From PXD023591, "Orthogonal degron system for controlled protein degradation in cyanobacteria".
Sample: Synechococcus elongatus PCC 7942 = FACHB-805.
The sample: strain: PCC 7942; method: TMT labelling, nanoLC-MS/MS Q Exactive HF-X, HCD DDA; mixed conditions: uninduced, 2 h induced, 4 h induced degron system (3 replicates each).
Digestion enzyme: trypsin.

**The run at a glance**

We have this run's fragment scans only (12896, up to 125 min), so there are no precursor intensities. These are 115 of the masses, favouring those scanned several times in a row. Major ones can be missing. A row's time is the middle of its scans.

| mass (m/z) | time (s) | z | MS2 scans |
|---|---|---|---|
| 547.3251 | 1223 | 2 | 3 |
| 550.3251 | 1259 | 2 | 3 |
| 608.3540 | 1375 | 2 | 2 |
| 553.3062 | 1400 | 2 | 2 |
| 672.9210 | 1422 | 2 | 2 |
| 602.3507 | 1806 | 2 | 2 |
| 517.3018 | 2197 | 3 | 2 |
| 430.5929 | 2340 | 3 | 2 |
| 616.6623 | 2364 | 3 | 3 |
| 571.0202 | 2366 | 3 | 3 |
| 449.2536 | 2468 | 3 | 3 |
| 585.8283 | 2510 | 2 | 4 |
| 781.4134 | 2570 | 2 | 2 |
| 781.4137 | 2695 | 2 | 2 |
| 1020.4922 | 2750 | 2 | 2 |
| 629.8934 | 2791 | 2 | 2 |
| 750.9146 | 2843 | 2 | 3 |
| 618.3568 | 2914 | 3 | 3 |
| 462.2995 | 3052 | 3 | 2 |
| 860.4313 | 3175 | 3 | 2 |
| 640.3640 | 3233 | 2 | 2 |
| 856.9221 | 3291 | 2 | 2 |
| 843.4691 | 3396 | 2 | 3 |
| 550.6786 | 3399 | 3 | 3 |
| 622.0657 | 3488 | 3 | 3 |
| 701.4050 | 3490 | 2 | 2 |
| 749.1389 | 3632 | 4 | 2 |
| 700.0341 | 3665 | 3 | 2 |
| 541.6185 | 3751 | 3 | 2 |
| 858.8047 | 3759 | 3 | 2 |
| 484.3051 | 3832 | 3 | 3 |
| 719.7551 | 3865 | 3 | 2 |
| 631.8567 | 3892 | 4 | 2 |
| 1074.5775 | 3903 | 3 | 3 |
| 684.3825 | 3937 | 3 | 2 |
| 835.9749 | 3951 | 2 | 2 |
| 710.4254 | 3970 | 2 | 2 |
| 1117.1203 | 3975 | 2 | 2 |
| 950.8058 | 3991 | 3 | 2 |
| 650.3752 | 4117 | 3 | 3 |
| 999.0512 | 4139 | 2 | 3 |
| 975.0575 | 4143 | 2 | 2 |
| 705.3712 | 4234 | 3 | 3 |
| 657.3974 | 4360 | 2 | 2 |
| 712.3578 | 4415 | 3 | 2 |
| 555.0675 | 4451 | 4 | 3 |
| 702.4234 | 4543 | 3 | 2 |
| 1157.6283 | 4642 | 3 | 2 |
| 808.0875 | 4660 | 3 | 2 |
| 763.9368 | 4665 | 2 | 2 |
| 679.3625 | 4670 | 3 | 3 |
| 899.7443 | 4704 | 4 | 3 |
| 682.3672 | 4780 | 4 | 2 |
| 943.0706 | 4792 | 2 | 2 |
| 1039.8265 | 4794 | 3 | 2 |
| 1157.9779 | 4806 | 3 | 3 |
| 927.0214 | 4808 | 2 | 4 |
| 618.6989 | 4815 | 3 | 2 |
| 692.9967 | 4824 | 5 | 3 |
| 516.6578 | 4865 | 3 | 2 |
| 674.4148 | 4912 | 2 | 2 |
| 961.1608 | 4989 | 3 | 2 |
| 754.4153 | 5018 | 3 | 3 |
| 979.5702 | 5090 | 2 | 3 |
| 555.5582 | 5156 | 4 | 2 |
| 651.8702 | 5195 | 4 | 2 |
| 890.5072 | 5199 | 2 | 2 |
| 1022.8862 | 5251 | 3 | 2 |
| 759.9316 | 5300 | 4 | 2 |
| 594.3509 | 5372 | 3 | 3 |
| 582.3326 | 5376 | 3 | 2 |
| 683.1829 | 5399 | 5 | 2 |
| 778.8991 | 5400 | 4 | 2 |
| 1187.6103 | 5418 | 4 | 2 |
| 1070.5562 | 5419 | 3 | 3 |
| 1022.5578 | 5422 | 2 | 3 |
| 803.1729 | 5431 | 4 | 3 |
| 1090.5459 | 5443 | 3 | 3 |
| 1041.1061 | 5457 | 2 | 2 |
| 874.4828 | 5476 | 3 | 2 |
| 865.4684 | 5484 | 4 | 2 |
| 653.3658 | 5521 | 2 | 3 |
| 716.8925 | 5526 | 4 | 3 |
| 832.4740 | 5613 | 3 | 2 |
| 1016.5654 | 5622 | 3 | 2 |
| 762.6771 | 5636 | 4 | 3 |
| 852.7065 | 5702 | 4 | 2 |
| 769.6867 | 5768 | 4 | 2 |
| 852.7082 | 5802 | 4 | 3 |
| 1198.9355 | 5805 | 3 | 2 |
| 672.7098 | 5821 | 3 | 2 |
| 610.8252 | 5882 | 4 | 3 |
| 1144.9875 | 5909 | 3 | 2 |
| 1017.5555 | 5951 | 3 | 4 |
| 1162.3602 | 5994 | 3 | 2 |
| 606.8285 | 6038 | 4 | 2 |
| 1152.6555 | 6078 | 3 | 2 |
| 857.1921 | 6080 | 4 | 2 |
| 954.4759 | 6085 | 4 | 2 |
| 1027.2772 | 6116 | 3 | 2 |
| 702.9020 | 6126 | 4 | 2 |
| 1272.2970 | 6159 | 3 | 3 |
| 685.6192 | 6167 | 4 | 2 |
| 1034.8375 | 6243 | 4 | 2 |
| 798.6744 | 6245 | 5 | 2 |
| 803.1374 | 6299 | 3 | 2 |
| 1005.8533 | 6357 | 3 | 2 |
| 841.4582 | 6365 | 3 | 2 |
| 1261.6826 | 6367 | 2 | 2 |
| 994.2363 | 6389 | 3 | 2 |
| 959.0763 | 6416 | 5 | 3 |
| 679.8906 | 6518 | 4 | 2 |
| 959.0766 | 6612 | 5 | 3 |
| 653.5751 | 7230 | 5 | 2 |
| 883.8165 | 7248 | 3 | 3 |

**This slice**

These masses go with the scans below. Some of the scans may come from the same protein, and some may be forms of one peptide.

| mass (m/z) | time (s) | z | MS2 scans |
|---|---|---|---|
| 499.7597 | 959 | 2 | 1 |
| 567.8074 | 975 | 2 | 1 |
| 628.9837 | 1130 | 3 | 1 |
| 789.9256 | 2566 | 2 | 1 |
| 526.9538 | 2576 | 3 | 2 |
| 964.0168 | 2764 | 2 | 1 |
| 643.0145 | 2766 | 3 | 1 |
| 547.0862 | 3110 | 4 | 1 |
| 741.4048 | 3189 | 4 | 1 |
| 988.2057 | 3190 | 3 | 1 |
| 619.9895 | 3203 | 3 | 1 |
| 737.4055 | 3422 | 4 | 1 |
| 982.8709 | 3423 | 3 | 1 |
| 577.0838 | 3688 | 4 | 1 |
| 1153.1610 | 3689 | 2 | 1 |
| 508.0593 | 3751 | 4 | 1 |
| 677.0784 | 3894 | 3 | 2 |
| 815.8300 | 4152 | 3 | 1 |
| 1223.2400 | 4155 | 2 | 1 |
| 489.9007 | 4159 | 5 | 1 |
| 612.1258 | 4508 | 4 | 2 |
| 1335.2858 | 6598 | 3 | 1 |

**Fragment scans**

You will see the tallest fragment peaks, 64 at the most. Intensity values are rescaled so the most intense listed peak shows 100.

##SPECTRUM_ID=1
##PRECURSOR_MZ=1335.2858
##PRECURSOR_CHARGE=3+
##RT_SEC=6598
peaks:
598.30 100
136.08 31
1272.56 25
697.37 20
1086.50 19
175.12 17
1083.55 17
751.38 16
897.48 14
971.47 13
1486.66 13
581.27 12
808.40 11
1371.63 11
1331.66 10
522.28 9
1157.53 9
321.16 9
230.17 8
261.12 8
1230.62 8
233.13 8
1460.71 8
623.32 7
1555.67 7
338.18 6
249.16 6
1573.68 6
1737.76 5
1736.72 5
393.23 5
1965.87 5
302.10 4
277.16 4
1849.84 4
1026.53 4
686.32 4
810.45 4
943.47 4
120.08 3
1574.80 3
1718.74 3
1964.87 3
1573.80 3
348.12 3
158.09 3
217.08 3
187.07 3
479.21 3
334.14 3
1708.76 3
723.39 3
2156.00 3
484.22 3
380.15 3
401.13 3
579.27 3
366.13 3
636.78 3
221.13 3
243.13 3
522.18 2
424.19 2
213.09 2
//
Sequence: (tmt)-YETQGYDADVDSYIDSSEYLETFGESIVPYYR 99%
Ion assignments:
598.30  y4
136.08  imm Y
1272.56  b9
697.37  y5
1086.50  b7
175.12  y1
1083.55  y9
751.38  b4
897.48  y7
971.47  b6
1486.66  b11
581.27  y4-NH3
808.40  b5
1371.63  b10
1331.66  y11
522.28  b2
1157.53  b8
321.16  y2-NH3
230.17  whole tag
261.12  int(PY)
1230.62  y10
233.13  int(PY-CO)
1460.71  y12
623.32  b3
1555.67  b12-H2O
338.18  y2
249.16  int(YI-CO)
1573.68  b12
393.23  b1
1965.87  b15 M+1
302.10  int(DAD)
277.16  int(YI)
1849.84  b14
1026.53  y8
810.45  y6
943.47  a6
120.08  imm F
1574.80  y13 M+1
1718.74  b13-H2O
1964.87  b15
1573.80  y13
348.12  int(DSY-H2O)
158.09  y1-NH3
217.08  int(SE)
187.07  int(DA)
479.21  int(DSYI)
334.14  int(FGE)
723.39  a4
484.22  y3-NH3
380.15  int(SEY)
366.13  int(DSY)
243.13  int(LE)
424.19  int(PYY)

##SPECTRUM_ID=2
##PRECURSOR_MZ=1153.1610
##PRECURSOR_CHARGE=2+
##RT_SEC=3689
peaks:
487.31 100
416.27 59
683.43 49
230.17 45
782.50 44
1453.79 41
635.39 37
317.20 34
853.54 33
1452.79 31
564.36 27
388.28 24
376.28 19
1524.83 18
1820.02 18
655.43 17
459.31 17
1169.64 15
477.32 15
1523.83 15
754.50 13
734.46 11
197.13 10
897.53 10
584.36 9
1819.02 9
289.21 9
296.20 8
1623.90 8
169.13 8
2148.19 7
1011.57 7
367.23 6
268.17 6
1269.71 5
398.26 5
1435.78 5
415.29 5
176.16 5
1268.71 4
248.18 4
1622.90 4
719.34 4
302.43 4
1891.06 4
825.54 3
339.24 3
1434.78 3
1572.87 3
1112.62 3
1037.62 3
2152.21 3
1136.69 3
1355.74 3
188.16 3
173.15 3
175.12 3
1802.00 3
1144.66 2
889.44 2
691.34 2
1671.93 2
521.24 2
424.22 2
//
Sequence: (tmt)-SVAPVVAPSVGTNYVASTK(tmt) 99%
Ion assignments:
487.31  b3
416.27  b2
683.43  b5
230.17  whole tag
782.50  b6
1453.79  y12 M+1
635.39  y4
317.20  b1
853.54  b7
1452.79  y12
564.36  y3
388.28  a2
376.28  y1
1524.83  y13 M+1
1820.02  y16 M+1
655.43  a5
459.31  a3
1169.64  y9
477.32  y2
1523.83  y13
754.50  a6
734.46  y5
197.13  int(PV)
897.53  y6
584.36  b4
1819.02  y16
289.21  a1
296.20  int(PVV)
169.13  int(PV-CO)
1011.57  y7
367.23  int(VAPV)
268.17  int(VAP)
1269.71  y10 M+1
398.26  b2-H2O
1435.78  y12-H2O M+1
1268.71  y10
1622.90  y14
825.54  a7
1434.78  y12-H2O
1112.62  y8
1037.62  b9
1136.69  b10
1355.74  y11
1802.00  y16-NH3

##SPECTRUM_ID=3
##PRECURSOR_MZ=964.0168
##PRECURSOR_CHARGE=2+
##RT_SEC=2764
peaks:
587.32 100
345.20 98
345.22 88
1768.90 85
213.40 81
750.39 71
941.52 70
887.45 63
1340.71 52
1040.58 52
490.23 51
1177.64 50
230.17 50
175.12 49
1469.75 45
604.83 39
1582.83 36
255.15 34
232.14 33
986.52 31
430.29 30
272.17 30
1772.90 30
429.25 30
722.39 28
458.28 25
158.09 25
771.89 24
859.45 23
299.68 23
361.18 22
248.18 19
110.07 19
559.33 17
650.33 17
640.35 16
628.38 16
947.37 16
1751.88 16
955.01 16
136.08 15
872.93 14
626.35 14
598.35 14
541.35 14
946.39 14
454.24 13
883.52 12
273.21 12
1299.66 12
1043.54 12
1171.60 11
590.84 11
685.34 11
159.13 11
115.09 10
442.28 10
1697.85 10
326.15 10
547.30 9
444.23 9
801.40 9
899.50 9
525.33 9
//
Sequence: (tmt)-DIEYHVGQQSVGLPR 99%
Ion assignments:
587.32  b3
345.20  b1
750.39  b4
941.52  y9
887.45  b5
1340.71  y12
1040.58  y10
1177.64  y11
230.17  whole tag
175.12  y1
1469.75  y13
1582.83  y14
255.15  y2-NH3
986.52  b6
430.29  a2
272.17  y2
722.39  a4
458.28  b2
158.09  y1-NH3
771.89  b12 2+
859.45  a5
110.07  imm H
559.33  a3
650.33  b9 2+
628.38  y6
955.01  precursor-H2O 2+
136.08  imm Y
541.35  y5
1299.66  b9
1043.54  b7
1171.60  b8
442.28  y4

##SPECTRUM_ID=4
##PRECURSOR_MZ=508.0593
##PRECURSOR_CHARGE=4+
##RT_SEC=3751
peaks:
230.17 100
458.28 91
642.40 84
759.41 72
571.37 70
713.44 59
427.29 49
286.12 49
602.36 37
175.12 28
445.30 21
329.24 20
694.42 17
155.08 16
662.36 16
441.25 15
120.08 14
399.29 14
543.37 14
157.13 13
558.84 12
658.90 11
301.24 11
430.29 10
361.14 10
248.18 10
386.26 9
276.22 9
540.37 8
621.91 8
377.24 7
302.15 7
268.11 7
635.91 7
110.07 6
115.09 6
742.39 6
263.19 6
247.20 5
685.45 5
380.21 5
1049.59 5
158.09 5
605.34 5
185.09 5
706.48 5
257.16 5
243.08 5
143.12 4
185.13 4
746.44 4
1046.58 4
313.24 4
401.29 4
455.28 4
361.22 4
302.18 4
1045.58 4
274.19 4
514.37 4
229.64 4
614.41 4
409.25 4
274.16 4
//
Sequence: (tmt)-VEIAAISK(tmt)PGFPSVR 99%
Ion assignments:
230.17  whole tag
458.28  b2
642.40  b4
759.41  y7
571.37  b3
713.44  b5
427.29  int(SK(tmt)-H2O)
602.36  y9 2+
175.12  y1
445.30  int(SK(tmt))
329.24  b1
694.42  y11 2+
155.08  int(PG)
662.36  y6
441.25  y4-NH3
120.08  imm F
543.37  a3
157.13  int(IA-CO)
558.84  y8 2+
658.90  y10 2+
301.24  a1
430.29  a2
302.15  int(PGF)
635.91  b8 2+
742.39  y7-NH3
685.45  a5
380.21  y7 2+
158.09  y1-NH3
605.34  y5
185.09  int(PS)
257.16  y2-NH3
185.13  int(IA)
361.22  y3
274.19  y2
229.64  y4 2+
614.41  a4

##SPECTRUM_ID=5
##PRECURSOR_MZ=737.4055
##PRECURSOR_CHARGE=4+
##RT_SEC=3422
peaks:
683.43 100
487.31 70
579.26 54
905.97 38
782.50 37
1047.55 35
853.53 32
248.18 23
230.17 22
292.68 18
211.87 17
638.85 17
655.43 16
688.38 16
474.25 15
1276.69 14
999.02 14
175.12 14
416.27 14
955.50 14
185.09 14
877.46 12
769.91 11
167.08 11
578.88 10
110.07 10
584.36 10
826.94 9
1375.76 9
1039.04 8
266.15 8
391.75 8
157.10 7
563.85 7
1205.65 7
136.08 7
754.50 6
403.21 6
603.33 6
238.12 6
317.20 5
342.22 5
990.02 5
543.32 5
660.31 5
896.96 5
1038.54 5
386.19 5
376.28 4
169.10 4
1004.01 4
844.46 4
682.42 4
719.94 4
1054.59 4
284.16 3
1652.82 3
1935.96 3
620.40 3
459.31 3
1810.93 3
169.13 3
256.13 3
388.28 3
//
Relative to scan 2, the neutral mass is about 641.29 Da heavier. The peaks in common include scan 2's b1, b2, b3, b4, b5, b6 and b7. Moved by the same mass: that scan's y3 to 1205.65 (y9 here), y4 to 1276.69 (y10 here), y5 to 1375.76 (y11 here), y9 to 1810.93 (y15 here).
Sequence: (tmt)-SVAPVVAPSVGTNYVASTK(tmt)GEAPMR 99%
Ion assignments:
683.43  b5
487.31  b3
905.97  y15 2+
782.50  b6
1047.55  y18 2+
853.53  b7
230.17  whole tag
638.85  y10 2+
655.43  a5
688.38  y11 2+
474.25  y4
1276.69  y10
999.02  y17 2+
175.12  y1
416.27  b2
955.50  y16 2+
185.09  int(PS)
877.46  y14 2+
769.91  y12 2+
167.08  int(PS-H2O)
584.36  b4
826.94  y13 2+
1375.76  y11
1039.04  y18-NH3 2+
266.15  int(PSV-H2O)
157.10  int(VG)
1205.65  y9
136.08  imm Y
754.50  a6
403.21  y3
603.33  y9 2+
238.12  int(APS-H2O)
317.20  b1
990.02  y17-H2O 2+
660.31  y6
896.96  y15-H2O 2+
1038.54  y18-H2O 2+
386.19  y3-NH3
169.10  int(AP)
844.46  y23 3+
284.16  int(PSV)
459.31  a3
1810.93  y15
256.13  int(APS)
388.28  a2

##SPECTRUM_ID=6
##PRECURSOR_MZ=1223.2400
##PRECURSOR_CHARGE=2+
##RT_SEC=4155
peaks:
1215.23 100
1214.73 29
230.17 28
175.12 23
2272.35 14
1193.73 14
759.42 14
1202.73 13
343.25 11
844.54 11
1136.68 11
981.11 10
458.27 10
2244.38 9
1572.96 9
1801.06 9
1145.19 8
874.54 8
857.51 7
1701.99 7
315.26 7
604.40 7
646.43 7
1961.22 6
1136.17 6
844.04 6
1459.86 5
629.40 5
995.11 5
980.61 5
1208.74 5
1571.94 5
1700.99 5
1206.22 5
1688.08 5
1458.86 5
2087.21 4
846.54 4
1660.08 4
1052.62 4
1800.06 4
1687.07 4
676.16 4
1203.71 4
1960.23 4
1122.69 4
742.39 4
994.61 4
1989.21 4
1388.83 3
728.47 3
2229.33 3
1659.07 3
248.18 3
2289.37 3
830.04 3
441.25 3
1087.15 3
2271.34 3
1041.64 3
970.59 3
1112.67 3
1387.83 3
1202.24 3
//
Against scan 4, this peptide measures about 416.26 Da heavier. The peaks in common include that scan's y1 and y7. Shifted by that mass, divided by the ion's charge: that scan's b2 to 874.54 (b5 here), b8 2+ to 844.04 (b11 2+ here).
Sequence: (tmt)-IFRVEIAAISK(tmt)PGFPSVR 99%
Ion assignments:
1214.73  precursor-NH3 2+
230.17  whole tag
175.12  y1
759.42  y7
343.25  b1
844.54  b11 2+ M+1
458.27  y4
1572.96  y13 M+1
1801.06  y15 M+1
874.54  b5
857.51  b5-NH3
1701.99  y14 M+1
315.26  a1
646.43  b3
844.04  b11 2+
1459.86  y12 M+1
629.40  b3-NH3
995.11  b14 2+ M+1
1571.94  y13
1700.99  y14
1688.08  b11 M+1
1458.86  y12
846.54  a5
1660.08  a11 M+1
1800.06  y15
1687.07  b11
1203.71  y9
742.39  y7-NH3
994.61  b14 2+
1388.83  y11 M+1
728.47  b4-NH3
1659.07  a11
441.25  y4-NH3
1041.64  b7-NH3
970.59  b6-NH3
1112.67  b8-NH3
1387.83  y11

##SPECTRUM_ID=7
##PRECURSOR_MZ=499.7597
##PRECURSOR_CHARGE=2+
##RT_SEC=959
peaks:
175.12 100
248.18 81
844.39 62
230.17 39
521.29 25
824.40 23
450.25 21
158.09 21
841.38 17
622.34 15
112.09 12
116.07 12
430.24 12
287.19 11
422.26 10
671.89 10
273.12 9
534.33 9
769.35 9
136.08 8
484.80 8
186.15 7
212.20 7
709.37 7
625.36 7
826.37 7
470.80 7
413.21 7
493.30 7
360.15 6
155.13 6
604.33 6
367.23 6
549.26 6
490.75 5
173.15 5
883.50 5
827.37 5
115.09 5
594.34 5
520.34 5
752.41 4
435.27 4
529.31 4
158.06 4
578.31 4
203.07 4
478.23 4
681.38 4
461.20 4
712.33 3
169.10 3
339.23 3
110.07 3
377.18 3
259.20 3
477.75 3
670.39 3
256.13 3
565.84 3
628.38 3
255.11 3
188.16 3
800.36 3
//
Sequence: (tmt)-GYATSDR 99%
Ion assignments:
175.12  y1
230.17  whole tag
521.29  b3
824.40  b6
450.25  b2
158.09  y1-NH3
622.34  b4
112.09  imm R-NH3
287.19  b1
422.26  a2
273.12  y2-NH3
136.08  imm Y
709.37  b5
493.30  a3
360.15  y3-NH3
604.33  b4-H2O
549.26  y5
490.75  precursor-H2O 2+
594.34  a4
203.07  int(SD)
478.23  y4
681.38  a5
461.20  y4-NH3
712.33  y6
377.18  y3
259.20  a1

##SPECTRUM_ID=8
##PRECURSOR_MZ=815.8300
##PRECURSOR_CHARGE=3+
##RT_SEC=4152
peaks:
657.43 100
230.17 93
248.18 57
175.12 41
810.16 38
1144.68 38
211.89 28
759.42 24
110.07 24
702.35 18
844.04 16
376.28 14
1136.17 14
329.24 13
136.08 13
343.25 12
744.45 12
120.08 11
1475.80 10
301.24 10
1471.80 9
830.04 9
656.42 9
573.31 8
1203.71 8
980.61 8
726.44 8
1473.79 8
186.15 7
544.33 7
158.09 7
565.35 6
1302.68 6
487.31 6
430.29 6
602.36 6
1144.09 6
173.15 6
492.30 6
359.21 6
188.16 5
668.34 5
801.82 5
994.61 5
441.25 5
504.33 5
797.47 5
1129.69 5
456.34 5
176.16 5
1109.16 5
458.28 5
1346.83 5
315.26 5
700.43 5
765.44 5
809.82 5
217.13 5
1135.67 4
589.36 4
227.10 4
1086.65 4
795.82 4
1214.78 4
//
The same neutral mass as scan 6, in a different charge state and at about the same time. Recurring here: that scan's b1, b11 2+, b14 2+, y1, y4, y7 and y9.
Sequence: (tmt)-IFRVEIAAISK(tmt)PGFPSVR 90%
Ion assignments:
230.17  whole tag
175.12  y1
810.16  precursor-NH3 3+
759.42  y7
844.04  b11 2+
343.25  b1
120.08  imm F
1203.71  y9
158.09  y1-NH3
565.35  b8 2+
602.36  y9 2+
994.61  b14 2+
441.25  y4-NH3
1129.69  b8
458.28  y4
315.26  a1
809.82  precursor-H2O 3+
1086.65  b16 2+

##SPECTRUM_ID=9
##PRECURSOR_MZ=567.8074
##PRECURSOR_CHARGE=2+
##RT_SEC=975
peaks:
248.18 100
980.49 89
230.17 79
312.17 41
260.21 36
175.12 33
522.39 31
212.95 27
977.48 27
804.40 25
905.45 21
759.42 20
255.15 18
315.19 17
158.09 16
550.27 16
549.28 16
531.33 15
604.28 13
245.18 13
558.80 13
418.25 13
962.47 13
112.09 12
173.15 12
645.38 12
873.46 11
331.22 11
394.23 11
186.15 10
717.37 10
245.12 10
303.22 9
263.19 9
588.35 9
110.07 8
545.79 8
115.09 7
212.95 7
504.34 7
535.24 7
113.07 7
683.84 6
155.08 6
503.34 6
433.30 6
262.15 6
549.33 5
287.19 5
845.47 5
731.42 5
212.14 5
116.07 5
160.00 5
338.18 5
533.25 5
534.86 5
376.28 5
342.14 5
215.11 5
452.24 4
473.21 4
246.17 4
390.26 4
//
Sequence: (tmt)-TSLGGNNSR 99%
Ion assignments:
230.17  whole tag
175.12  y1
804.40  y8
759.42  b6
158.09  y1-NH3
531.33  b3
604.28  y6
558.80  precursor-H2O 2+
418.25  b2
112.09  imm R-NH3
645.38  b5
873.46  b7
331.22  b1
717.37  y7
245.12  y2-NH3
303.22  a1
588.35  b4
503.34  a3
262.15  y2
845.47  a7
731.42  a6
473.21  y4-NH3
390.26  a2

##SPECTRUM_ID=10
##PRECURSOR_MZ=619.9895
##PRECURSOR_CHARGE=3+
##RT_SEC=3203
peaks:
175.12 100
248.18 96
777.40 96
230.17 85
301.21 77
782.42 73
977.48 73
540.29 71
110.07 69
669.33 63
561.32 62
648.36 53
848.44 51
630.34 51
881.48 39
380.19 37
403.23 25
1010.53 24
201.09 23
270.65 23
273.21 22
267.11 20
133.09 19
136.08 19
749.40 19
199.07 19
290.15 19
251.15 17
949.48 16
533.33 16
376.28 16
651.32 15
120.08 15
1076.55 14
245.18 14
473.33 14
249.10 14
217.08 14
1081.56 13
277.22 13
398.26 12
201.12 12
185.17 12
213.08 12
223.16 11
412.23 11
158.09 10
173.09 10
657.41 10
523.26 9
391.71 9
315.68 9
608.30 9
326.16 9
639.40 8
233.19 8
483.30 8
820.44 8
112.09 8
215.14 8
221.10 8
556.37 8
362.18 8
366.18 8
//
Sequence: (tmt)-APYSEAEVIEHLDR 99%
Ion assignments:
175.12  y1
777.40  b5
230.17  whole tag
301.21  b1
782.42  y6
977.48  b7
540.29  y4
110.07  imm H
669.33  y5
561.32  b3
648.36  b4
848.44  b6
630.34  b4-H2O
881.48  y7
380.19  int(IEH)
403.23  y3
1010.53  y8
201.09  int(EA)
270.65  y4 2+
273.21  a1
267.11  int(EH)
136.08  imm Y
749.40  a5
199.07  int(SE-H2O)
290.15  y2
251.15  int(HL)
949.48  a7
533.33  a3
651.32  y5-H2O
1076.55  b8
249.10  int(EH-H2O)
217.08  int(SE)
1081.56  y9
398.26  b2
223.16  int(HL-CO)
158.09  y1-NH3
173.09  int(EA-CO)
523.26  y4-NH3
391.71  y6 2+
326.16  y5-H2O 2+
820.44  a6
112.09  imm R-NH3
362.18  int(IEH-H2O)
366.18  int(HLD)

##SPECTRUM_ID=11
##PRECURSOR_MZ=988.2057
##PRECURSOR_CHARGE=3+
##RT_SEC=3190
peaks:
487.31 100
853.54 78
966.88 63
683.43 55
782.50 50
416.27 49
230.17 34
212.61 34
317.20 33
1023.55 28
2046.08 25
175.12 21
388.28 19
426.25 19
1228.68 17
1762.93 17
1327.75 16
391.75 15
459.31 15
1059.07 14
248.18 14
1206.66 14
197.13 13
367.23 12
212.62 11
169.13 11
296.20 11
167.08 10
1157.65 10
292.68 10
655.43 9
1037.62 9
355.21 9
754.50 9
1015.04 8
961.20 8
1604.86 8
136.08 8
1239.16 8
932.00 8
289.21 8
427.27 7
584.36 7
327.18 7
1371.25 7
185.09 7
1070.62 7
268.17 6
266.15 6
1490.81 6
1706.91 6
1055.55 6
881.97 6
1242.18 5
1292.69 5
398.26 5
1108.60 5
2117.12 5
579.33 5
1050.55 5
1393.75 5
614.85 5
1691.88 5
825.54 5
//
Compared with scan 5, the neutral mass is about 16.00 Da heavier. Shared peaks include scan 5's b1, b2, b3, b4, b5, b6, b7 and y1. Moved by the same mass, divided by the ion's charge: scan 5's y10 to 1292.69, y18 2+ to 1055.55.
Sequence: (tmt)-SVAPVVAPSVGTNYVASTK(tmt)GEAPM(ox)R 90%
Ion assignments:
487.31  b3
853.54  b7
966.88  precursor-CH4SO 3+
683.43  b5
782.50  b6
416.27  b2
230.17  whole tag
317.20  b1
1023.55  y18-CH4SO 2+
2046.08  y18-CH4SO
175.12  y1
388.28  a2
426.25  y4-CH4SO
1228.68  b21-NH3 2+
1762.93  y15-CH4SO
1327.75  y11-CH4SO
459.31  a3
197.13  int(PV)
367.23  int(VAPV)
169.13  int(PV-CO)
296.20  int(PVV)
167.08  int(PS-H2O)
1157.65  y9-CH4SO
655.43  a5
1037.62  b9
355.21  y3-CH4SO
754.50  a6
1604.86  y13-CH4SO
136.08  imm Y
289.21  a1
584.36  b4
185.09  int(PS)
1070.62  y8-CH4SO
268.17  int(VAP)
1490.81  y12-CH4SO
1055.55  y18 2+
1292.69  y10
398.26  b2-H2O
2117.12  y19-CH4SO
825.54  a7

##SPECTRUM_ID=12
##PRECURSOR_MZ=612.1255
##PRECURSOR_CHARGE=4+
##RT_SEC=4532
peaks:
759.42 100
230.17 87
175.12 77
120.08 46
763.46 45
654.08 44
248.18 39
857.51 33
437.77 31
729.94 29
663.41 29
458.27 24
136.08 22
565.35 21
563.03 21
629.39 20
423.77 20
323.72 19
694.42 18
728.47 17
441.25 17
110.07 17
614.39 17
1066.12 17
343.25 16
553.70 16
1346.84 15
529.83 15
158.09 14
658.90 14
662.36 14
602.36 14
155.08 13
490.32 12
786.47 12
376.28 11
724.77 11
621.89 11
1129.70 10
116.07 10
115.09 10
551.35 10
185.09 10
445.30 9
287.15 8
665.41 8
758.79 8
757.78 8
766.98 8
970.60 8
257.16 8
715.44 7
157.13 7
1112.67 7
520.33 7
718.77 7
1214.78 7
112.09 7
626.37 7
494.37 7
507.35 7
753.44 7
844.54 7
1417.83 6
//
Same neutral mass as scan 8, at another charge, but 6 min later. Shared peaks include that scan's b1, b8, b8 2+, y1, y4, y7 and y9 2+.
Sequence: (tmt)-IFRVEIAAISK(tmt)PGFPSVR 99%
Ion assignments:
759.42  y7
230.17  whole tag
175.12  y1
120.08  imm F
857.51  b5-NH3
437.77  b5 2+
729.94  y12 2+
663.41  b14 3+
458.27  y4
565.35  b8 2+
563.03  b11 3+
629.39  b3-NH3
323.72  b3 2+
694.42  y11 2+
728.47  b4-NH3
441.25  y4-NH3
614.39  b13 3+
343.25  b1
529.83  b7 2+
158.09  y1-NH3
658.90  y10 2+
662.36  y6
602.36  y9 2+
155.08  int(PG)
490.32  b2
786.47  y13 2+
724.77  b16 3+
621.89  b9 2+
1129.70  b8
185.09  int(PS)
445.30  int(SK(tmt))
665.41  b10 2+
970.60  b6-NH3
257.16  y2-NH3
1112.67  b8-NH3
112.09  imm R-NH3

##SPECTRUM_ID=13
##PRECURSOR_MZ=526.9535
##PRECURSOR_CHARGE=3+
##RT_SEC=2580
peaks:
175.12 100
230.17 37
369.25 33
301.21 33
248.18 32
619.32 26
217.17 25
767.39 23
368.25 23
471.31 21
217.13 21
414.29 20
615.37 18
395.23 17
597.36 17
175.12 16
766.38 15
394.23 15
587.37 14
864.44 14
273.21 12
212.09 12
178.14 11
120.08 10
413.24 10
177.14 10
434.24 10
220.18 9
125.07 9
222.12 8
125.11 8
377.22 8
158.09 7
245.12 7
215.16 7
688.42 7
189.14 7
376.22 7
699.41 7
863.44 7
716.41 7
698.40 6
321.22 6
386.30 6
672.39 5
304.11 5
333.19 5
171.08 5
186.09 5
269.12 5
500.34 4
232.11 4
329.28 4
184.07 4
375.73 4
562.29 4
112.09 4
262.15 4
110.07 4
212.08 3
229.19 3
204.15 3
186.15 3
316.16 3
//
Sequence: (tmt)-ALGGSTPFGQTASR 99%
Ion assignments:
230.17  whole tag
301.21  b1
619.32  y6
471.31  b3
414.29  b2
615.37  b5
597.36  b5-H2O
175.12  y1
766.38  y7
587.37  a5
273.21  a1
120.08  imm F
434.24  y4
158.09  y1-NH3
245.12  y2-NH3
688.42  a6
863.44  y8
716.41  b6
698.40  b6-H2O
386.30  a2
333.19  y3
562.29  y5
112.09  imm R-NH3
262.15  y2
316.16  y3-NH3

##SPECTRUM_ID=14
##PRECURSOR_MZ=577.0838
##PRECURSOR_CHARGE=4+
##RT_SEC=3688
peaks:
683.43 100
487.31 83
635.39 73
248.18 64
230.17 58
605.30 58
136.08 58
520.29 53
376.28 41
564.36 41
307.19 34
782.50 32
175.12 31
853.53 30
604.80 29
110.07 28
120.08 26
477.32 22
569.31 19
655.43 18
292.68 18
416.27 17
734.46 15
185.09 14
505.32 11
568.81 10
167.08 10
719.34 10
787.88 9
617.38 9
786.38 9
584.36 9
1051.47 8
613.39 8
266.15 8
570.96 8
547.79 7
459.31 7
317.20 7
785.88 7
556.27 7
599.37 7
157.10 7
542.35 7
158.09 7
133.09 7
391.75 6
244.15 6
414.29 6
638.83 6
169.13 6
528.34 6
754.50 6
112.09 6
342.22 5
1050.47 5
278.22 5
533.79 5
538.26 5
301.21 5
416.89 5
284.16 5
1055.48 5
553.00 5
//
Same neutral mass as scan 2, in a different charge state and at about the same time. Recurring here: scan 2's b5, b6, b7, y1, y2, y3, y4 and y5.
Sequence: (tmt)-SVAPVVAPSVGTNYVASTK(tmt) 99%
Ion assignments:
683.43  b5
487.31  b3
635.39  y4
230.17  whole tag
136.08  imm Y
376.28  y1
564.36  y3
782.50  b6
853.53  b7
477.32  y2
655.43  a5
416.27  b2
734.46  y5
185.09  int(PS)
167.08  int(PS-H2O)
617.38  y4-H2O
584.36  b4
266.15  int(PSV-H2O)
459.31  a3
317.20  b1
556.27  int(PSVGTN)
157.10  int(VG)
754.50  a6
284.16  int(PSV)

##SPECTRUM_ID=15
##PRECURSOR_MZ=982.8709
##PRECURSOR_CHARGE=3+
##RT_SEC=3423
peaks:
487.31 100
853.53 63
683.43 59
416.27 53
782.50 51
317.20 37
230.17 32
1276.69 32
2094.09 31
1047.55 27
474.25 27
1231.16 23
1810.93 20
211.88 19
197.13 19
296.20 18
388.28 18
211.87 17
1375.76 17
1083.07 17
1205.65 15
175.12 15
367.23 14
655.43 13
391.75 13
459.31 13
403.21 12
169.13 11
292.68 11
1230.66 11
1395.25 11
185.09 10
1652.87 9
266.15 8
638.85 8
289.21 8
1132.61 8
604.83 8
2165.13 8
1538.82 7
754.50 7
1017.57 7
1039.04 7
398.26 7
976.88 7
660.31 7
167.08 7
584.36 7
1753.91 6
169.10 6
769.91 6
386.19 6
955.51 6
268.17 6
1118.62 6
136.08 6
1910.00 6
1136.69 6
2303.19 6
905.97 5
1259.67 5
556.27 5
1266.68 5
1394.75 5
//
The same neutral mass as scan 5, in a different charge state and at about the same time. Recurring here: that scan's y10, y10 2+, y11, y12 2+, y15, y15 2+, y16 2+ and y18 2+.
Sequence: (tmt)-SVAPVVAPSVGTNYVASTK(tmt)GEAPMR 99%
Ion assignments:
487.31  b3
853.53  b7
683.43  b5
416.27  b2
782.50  b6
317.20  b1
230.17  whole tag
1276.69  y10
2094.09  y18
1047.55  y18 2+
474.25  y4
1231.16  y22 2+ M+1
1810.93  y15
197.13  int(PV)
296.20  int(PVV)
388.28  a2
1375.76  y11
1083.07  y19 2+
1205.65  y9
175.12  y1
367.23  int(VAPV)
655.43  a5
459.31  a3
403.21  y3
169.13  int(PV-CO)
1230.66  y22 2+
185.09  int(PS)
1652.87  y13
638.85  y10 2+
289.21  a1
1132.61  y20 2+
2165.13  y19
1538.82  y12
754.50  a6
1017.57  y7
1039.04  y18-NH3 2+
398.26  b2-H2O
976.88  precursor-H2O 3+
660.31  y6
167.08  int(PS-H2O)
584.36  b4
1753.91  y14
169.10  int(AP)
769.91  y12 2+
386.19  y3-NH3
955.51  y16 2+
268.17  int(VAP)
1118.62  y8
136.08  imm Y
1910.00  y16
1136.69  b10
905.97  y15 2+
1259.67  y10-NH3
556.27  int(PSVGTN)

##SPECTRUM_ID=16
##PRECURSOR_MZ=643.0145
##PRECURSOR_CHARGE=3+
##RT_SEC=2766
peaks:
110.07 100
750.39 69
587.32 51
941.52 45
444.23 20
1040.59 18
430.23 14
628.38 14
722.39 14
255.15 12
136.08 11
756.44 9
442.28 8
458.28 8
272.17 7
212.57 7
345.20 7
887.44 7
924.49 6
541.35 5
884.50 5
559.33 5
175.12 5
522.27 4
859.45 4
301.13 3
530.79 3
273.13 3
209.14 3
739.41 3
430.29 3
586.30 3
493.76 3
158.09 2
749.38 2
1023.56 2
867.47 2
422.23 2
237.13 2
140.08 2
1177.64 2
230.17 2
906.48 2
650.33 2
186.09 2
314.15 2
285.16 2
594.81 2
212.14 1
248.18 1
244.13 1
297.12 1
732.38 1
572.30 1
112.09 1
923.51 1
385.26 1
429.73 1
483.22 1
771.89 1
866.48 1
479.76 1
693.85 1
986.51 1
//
Same neutral mass as scan 3, in a different charge state and at about the same time. Shared peaks include scan 3's y1, y2, y4, y5, y6, y9, y10 and y11.
Sequence: (tmt)-DIEYHVGQQSVGLPR 99%
Ion assignments:
110.07  imm H
750.39  b4
587.32  b3
941.52  y9
444.23  b5 2+
1040.59  y10
628.38  y6
722.39  a4
255.15  y2-NH3
136.08  imm Y
756.44  y7
442.28  y4
458.28  b2
272.17  y2
345.20  b1
887.44  b5
924.49  y9-NH3
541.35  y5
884.50  y8
559.33  a3
175.12  y1
522.27  b7 2+
859.45  a5
301.13  int(YH)
273.13  int(YH-CO)
209.14  int(HV-CO)
739.41  y7-NH3
430.29  a2
586.30  b8 2+
493.76  b6 2+
158.09  y1-NH3
1023.56  y10-NH3
867.47  y8-NH3
237.13  int(HV)
1177.64  y11
230.17  whole tag
650.33  b9 2+
186.09  int(GQ)
314.15  int(GQQ)
285.16  int(VGQ)
244.13  int(SVG)
732.38  b4-H2O
112.09  imm R-NH3
923.51  y9-H2O
385.26  y3
771.89  b12 2+
866.48  y8-H2O
693.85  b10 2+
986.51  b6

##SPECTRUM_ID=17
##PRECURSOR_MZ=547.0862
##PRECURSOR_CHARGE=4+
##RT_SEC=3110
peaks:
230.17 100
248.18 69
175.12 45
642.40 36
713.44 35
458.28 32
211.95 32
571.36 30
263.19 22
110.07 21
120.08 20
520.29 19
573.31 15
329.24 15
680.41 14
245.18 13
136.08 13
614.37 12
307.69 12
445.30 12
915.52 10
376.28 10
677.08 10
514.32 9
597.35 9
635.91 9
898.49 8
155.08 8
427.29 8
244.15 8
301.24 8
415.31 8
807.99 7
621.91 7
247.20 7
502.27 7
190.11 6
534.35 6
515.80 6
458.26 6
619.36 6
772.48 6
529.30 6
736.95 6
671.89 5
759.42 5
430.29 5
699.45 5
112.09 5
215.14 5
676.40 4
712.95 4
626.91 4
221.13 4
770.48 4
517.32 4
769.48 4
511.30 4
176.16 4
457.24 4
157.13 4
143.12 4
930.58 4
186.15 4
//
Compared with scan 4, this peptide measures about 156.11 Da heavier. Shared peaks include scan 4's b1, b2, b3, b4, b5, b8 2+ and y1. Moved by the same mass, divided by the ion's charge: scan 4's y2 to 430.29 (y3 here), y3 to 517.32 (y4 here), y4 2+ to 307.69 (y5 2+ here), y7 to 915.52 (y8 here), y7 2+ to 458.26 (y8 2+ here).
Sequence: (tmt)-VEIAAISK(tmt)PGFPSVRR 99%
Ion assignments:
230.17  whole tag
175.12  y1
642.40  b4
713.44  b5
458.28  b2
571.36  b3
120.08  imm F
329.24  b1
680.41  y10 2+
614.37  y5
307.69  y5 2+
445.30  int(SK(tmt))
915.52  y8
597.35  y5-NH3
635.91  b8 2+
898.49  y8-NH3
155.08  int(PG)
427.29  int(SK(tmt)-H2O)
301.24  a1
807.99  y13 2+
458.26  y8 2+
736.95  y11 2+
671.89  y10-NH3 2+
430.29  y3
112.09  imm R-NH3
712.95  b10 2+
626.91  b8-H2O 2+
517.32  y4

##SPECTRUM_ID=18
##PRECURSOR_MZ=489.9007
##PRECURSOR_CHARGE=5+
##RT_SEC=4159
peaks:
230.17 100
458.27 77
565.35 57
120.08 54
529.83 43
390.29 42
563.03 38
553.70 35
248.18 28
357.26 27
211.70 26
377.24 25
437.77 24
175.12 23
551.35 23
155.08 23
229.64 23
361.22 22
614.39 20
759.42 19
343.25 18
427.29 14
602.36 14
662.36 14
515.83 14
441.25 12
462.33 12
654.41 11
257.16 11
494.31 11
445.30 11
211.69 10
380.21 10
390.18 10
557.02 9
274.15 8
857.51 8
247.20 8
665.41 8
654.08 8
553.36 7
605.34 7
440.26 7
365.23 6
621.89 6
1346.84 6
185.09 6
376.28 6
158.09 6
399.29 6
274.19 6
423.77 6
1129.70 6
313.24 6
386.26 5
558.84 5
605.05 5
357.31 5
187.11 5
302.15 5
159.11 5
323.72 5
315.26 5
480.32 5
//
The same neutral mass as scan 8, in a different charge state and at about the same time. The peaks in common include that scan's b1, b8, b8 2+, y1, y4, y7 and y9 2+.
Sequence: (tmt)-IFRVEIAAISK(tmt)PGFPSVR 99%
Ion assignments:
230.17  whole tag
458.27  y4
565.35  b8 2+
120.08  imm F
529.83  b7 2+
563.03  b11 3+
437.77  b5 2+
175.12  y1
155.08  int(PG)
229.64  y4 2+
361.22  y3
614.39  b13 3+
759.42  y7
343.25  b1
427.29  int(SK(tmt)-H2O)
602.36  y9 2+
662.36  y6
441.25  y4-NH3
462.33  a2
257.16  y2-NH3
494.31  b6 2+
445.30  int(SK(tmt))
380.21  y7 2+
857.51  b5-NH3
665.41  b10 2+
605.34  y5
440.26  y4-H2O
621.89  b9 2+
185.09  int(PS)
158.09  y1-NH3
274.19  y2
1129.70  b8
558.84  y8 2+
187.11  int(SV)
302.15  int(PGF)
159.11  int(SV-CO)
323.72  b3 2+
315.26  a1

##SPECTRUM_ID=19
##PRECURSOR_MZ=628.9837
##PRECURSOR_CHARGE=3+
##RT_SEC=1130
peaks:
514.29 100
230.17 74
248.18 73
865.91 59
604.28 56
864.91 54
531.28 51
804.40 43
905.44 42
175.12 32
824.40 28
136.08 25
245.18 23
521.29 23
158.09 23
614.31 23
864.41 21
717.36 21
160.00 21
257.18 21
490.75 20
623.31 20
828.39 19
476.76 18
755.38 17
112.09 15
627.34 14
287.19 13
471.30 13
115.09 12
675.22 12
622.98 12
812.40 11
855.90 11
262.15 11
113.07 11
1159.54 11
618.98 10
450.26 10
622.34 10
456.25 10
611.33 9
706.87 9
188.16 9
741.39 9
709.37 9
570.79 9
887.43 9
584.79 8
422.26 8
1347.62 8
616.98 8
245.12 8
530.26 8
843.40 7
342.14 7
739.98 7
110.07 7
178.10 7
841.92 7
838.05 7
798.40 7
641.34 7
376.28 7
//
Relative to scan 9, this peptide measures about 750.33 Da heavier. Recurring here: that scan's y1, y2, y6, y7 and y8.
Sequence: (tmt)-GYATSDRTSLGGNNSR 99%
Ion assignments:
230.17  whole tag
604.28  y6
531.28  y10 2+
804.40  y8
905.44  y9
175.12  y1
824.40  b6
136.08  imm Y
521.29  b3
158.09  y1-NH3
717.36  y7
490.75  b7 2+
623.31  precursor-NH3 3+
755.38  b13 2+
112.09  imm R-NH3
287.19  b1
622.98  precursor-H2O 3+
812.40  b14 2+
262.15  y2
1159.54  y11-NH3
450.26  b2
622.34  b4
709.37  b5
887.43  y9-H2O
584.79  b9 2+
422.26  a2
1347.62  y13-NH3
245.12  y2-NH3
641.34  b10 2+

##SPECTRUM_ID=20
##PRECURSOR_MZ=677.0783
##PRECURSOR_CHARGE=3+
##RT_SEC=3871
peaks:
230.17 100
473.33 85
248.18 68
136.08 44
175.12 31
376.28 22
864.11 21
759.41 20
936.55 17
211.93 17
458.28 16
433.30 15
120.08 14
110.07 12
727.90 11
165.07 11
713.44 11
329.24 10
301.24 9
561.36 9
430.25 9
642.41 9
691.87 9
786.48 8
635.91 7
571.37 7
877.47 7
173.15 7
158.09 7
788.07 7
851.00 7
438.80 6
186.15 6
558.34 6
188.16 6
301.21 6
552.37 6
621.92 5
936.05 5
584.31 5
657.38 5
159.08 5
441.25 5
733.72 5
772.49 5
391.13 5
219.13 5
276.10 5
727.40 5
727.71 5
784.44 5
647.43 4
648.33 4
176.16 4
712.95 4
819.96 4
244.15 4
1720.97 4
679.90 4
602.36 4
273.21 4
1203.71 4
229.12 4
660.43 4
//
The same neutral mass as scan 4, at another charge, but 2 min later. Shared peaks include scan 4's b2, b3, b4, b5, b8 2+, y1, y7 and y9 2+.
Sequence: (tmt)-VEIAAISK(tmt)PGFPSVR 99%
Ion assignments:
230.17  whole tag
175.12  y1
759.41  y7
458.28  b2
120.08  imm F
713.44  b5
329.24  b1
301.24  a1
642.41  b4
786.48  b11 2+
635.91  b8 2+
571.37  b3
158.09  y1-NH3
851.00  y14 2+
441.25  y4-NH3
712.95  b10 2+
602.36  y9 2+
1203.71  y9

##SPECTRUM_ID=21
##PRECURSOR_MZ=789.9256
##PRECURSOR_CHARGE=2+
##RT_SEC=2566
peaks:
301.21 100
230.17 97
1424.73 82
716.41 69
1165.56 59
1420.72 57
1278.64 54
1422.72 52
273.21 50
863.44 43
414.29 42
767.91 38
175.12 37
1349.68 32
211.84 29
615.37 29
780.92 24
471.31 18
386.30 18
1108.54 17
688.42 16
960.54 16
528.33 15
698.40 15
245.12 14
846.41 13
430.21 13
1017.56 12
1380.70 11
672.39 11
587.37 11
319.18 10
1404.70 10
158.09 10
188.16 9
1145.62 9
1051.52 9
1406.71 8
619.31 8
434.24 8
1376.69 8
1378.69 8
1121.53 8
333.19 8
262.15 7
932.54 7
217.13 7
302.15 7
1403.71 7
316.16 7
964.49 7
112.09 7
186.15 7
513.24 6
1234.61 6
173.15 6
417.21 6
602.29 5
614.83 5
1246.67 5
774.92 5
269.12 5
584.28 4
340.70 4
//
The same neutral mass as scan 13, in a different charge state and at about the same time. The peaks in common include scan 13's b5, b6, y1, y2, y3, y4, y6 and y8.
Sequence: (tmt)-ALGGSTPFGQTASR 99%
Ion assignments:
301.21  b1
230.17  whole tag
716.41  b6
1165.56  y12
1278.64  y13
273.21  a1
863.44  y8
414.29  b2
175.12  y1
615.37  b5
780.92  precursor-H2O 2+
471.31  b3
386.30  a2
1108.54  y11
688.42  a6
960.54  b8
528.33  b4
698.40  b6-H2O
245.12  y2-NH3
846.41  y8-NH3
430.21  int(PFGQ)
1017.56  b9
587.37  a5
158.09  y1-NH3
1145.62  b10
1051.52  y10
619.31  y6
434.24  y4
333.19  y3
262.15  y2
932.54  a8
302.15  int(PFG)
316.16  y3-NH3
964.49  y9
112.09  imm R-NH3
417.21  y4-NH3
602.29  y6-NH3
1246.67  b11

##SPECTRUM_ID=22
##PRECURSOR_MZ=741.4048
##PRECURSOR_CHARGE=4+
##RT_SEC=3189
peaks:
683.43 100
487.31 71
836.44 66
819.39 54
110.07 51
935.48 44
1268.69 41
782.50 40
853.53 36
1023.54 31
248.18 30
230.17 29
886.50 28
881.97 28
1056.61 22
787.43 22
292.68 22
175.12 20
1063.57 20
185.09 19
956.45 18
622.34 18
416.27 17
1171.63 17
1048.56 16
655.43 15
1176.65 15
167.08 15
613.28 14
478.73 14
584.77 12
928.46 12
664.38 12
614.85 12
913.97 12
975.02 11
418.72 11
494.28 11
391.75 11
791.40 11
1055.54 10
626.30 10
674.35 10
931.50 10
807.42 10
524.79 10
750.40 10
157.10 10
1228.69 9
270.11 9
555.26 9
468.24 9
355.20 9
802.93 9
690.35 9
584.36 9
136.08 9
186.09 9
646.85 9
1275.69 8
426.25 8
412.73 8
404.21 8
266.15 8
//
The same neutral mass as scan 11, at another charge and at about the same time. The peaks in common include scan 11's b2, b3, b4, b5, b6, b7, y1 and y18 2+.
Sequence: (tmt)-SVAPVVAPSVGTNYVASTK(tmt)GEAPM(ox)R 90%
Ion assignments:
683.43  b5
487.31  b3
782.50  b6
853.53  b7
1023.54  y18-CH4SO 2+
230.17  whole tag
881.97  y15-CH4SO 2+
175.12  y1
416.27  b2
655.43  a5
614.85  y10-CH4SO 2+
913.97  y15 2+
1055.54  y18 2+
1228.69  b21-NH3 2+
355.20  int(VAPS)
584.36  b4
136.08  imm Y
646.85  y10 2+
426.25  y4-CH4SO
Probably co-isolated: (tmt)-TYQQGQILNLPIAHGEGR (3+), giving b2 494.28, y5 555.26, b3 622.34, y6 626.30, b4 750.40, b5 807.42, y8 836.44, b6 935.48, b7 1048.56, y10 1063.57, y11 1176.65, b9 1275.69

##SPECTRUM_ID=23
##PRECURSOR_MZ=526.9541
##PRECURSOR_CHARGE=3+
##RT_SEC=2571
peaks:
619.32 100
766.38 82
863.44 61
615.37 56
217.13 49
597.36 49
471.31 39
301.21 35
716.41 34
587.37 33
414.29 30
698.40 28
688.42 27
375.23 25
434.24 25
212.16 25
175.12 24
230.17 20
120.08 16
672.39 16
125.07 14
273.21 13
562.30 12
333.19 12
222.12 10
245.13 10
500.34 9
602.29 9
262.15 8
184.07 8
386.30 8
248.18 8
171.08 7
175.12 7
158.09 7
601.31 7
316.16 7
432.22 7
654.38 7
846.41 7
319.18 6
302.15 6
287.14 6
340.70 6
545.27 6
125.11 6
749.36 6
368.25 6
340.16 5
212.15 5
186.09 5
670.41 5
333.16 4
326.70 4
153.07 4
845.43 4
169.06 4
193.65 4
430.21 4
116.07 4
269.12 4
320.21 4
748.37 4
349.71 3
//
The same precursor as scan 13 and at about the same time. Recurring here: scan 13's y1, y2, y3, y4, y5, y6, y7 and y8.
Sequence: (tmt)-ALGGSTPFGQTASR 99%
Ion assignments:
619.32  y6
766.38  y7
863.44  y8
615.37  b5
597.36  b5-H2O
471.31  b3
301.21  b1
716.41  b6
587.37  a5
414.29  b2
698.40  b6-H2O
688.42  a6
434.24  y4
175.12  y1
230.17  whole tag
120.08  imm F
273.21  a1
562.30  y5
333.19  y3
245.13  y2-NH3
602.29  y6-NH3
262.15  y2
386.30  a2
158.09  y1-NH3
601.31  y6-H2O
316.16  y3-NH3
432.22  y8 2+
846.41  y8-NH3
302.15  int(PFG)
287.14  int(GQT)
545.27  y5-NH3
749.36  y7-NH3
186.09  int(GQ)
333.16  int(FGQ)
845.43  y8-H2O
430.21  int(PFGQ)
269.12  int(GQT-H2O)
748.37  y7-H2O

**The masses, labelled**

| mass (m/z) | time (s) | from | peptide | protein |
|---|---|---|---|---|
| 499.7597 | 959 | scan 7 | (tmt)-GYATSDR | Phycobilisome rod linker polypeptide (Q31PD9) |
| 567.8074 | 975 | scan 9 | (tmt)-TSLGGNNSR | Phycobilisome rod linker polypeptide (Q31PD9) |
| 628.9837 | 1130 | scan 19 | (tmt)-GYATSDRTSLGGNNSR | Phycobilisome rod linker polypeptide (Q31PD9) |
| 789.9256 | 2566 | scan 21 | (tmt)-ALGGSTPFGQTASR | Phycobilisome rod linker polypeptide (Q31PD9) |
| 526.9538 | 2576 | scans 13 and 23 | (tmt)-ALGGSTPFGQTASR | Phycobilisome rod linker polypeptide (Q31PD9) |
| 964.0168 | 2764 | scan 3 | (tmt)-DIEYHVGQQSVGLPR | Phycobilisome rod linker polypeptide (Q31PD9) |
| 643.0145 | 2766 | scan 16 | (tmt)-DIEYHVGQQSVGLPR | Phycobilisome rod linker polypeptide (Q31PD9) |
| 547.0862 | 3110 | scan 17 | (tmt)-VEIAAISK(tmt)PGFPSVRR | Phycobilisome rod linker polypeptide (Q31PD9) |
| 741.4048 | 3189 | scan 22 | (tmt)-SVAPVVAPSVGTNYVASTK(tmt)GEAPM(ox)R | Phycobilisome rod linker polypeptide (Q31PD9) |
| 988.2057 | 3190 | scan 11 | (tmt)-SVAPVVAPSVGTNYVASTK(tmt)GEAPM(ox)R | Phycobilisome rod linker polypeptide (Q31PD9) |
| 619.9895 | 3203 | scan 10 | (tmt)-APYSEAEVIEHLDR | Phycobilisome rod linker polypeptide (Q31PD9) |
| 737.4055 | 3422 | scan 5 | (tmt)-SVAPVVAPSVGTNYVASTK(tmt)GEAPMR | Phycobilisome rod linker polypeptide (Q31PD9) |
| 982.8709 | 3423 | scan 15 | (tmt)-SVAPVVAPSVGTNYVASTK(tmt)GEAPMR | Phycobilisome rod linker polypeptide (Q31PD9) |
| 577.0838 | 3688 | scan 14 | (tmt)-SVAPVVAPSVGTNYVASTK(tmt) | Phycobilisome rod linker polypeptide (Q31PD9) |
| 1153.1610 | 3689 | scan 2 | (tmt)-SVAPVVAPSVGTNYVASTK(tmt) | Phycobilisome rod linker polypeptide (Q31PD9) |
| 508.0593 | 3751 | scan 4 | (tmt)-VEIAAISK(tmt)PGFPSVR | Phycobilisome rod linker polypeptide (Q31PD9) |
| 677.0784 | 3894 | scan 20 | (tmt)-VEIAAISK(tmt)PGFPSVR | Phycobilisome rod linker polypeptide (Q31PD9) |
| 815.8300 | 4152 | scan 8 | (tmt)-IFRVEIAAISK(tmt)PGFPSVR | Phycobilisome rod linker polypeptide (Q31PD9) |
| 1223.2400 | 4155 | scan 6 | (tmt)-IFRVEIAAISK(tmt)PGFPSVR | Phycobilisome rod linker polypeptide (Q31PD9) |
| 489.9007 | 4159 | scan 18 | (tmt)-IFRVEIAAISK(tmt)PGFPSVR | Phycobilisome rod linker polypeptide (Q31PD9) |
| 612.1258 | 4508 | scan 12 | (tmt)-IFRVEIAAISK(tmt)PGFPSVR | Phycobilisome rod linker polypeptide (Q31PD9) |
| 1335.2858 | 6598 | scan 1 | (tmt)-YETQGYDADVDSYIDSSEYLETFGESIVPYYR | Phycobilisome rod linker polypeptide (Q31PD9) |

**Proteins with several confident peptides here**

- Scans 1, 2, 3, 4, 5, 6, 7, 8, 9, 10, 11, 12, 13, 14, 15, 16, 17, 18, 19, 20, 21, 22 and 23: 12 peptides of Phycobilisome rod linker polypeptide (Synpcc7942_1050, Q31PD9). These scans cover residues 107-167, 174-189 and 198-255 of its 289 residues.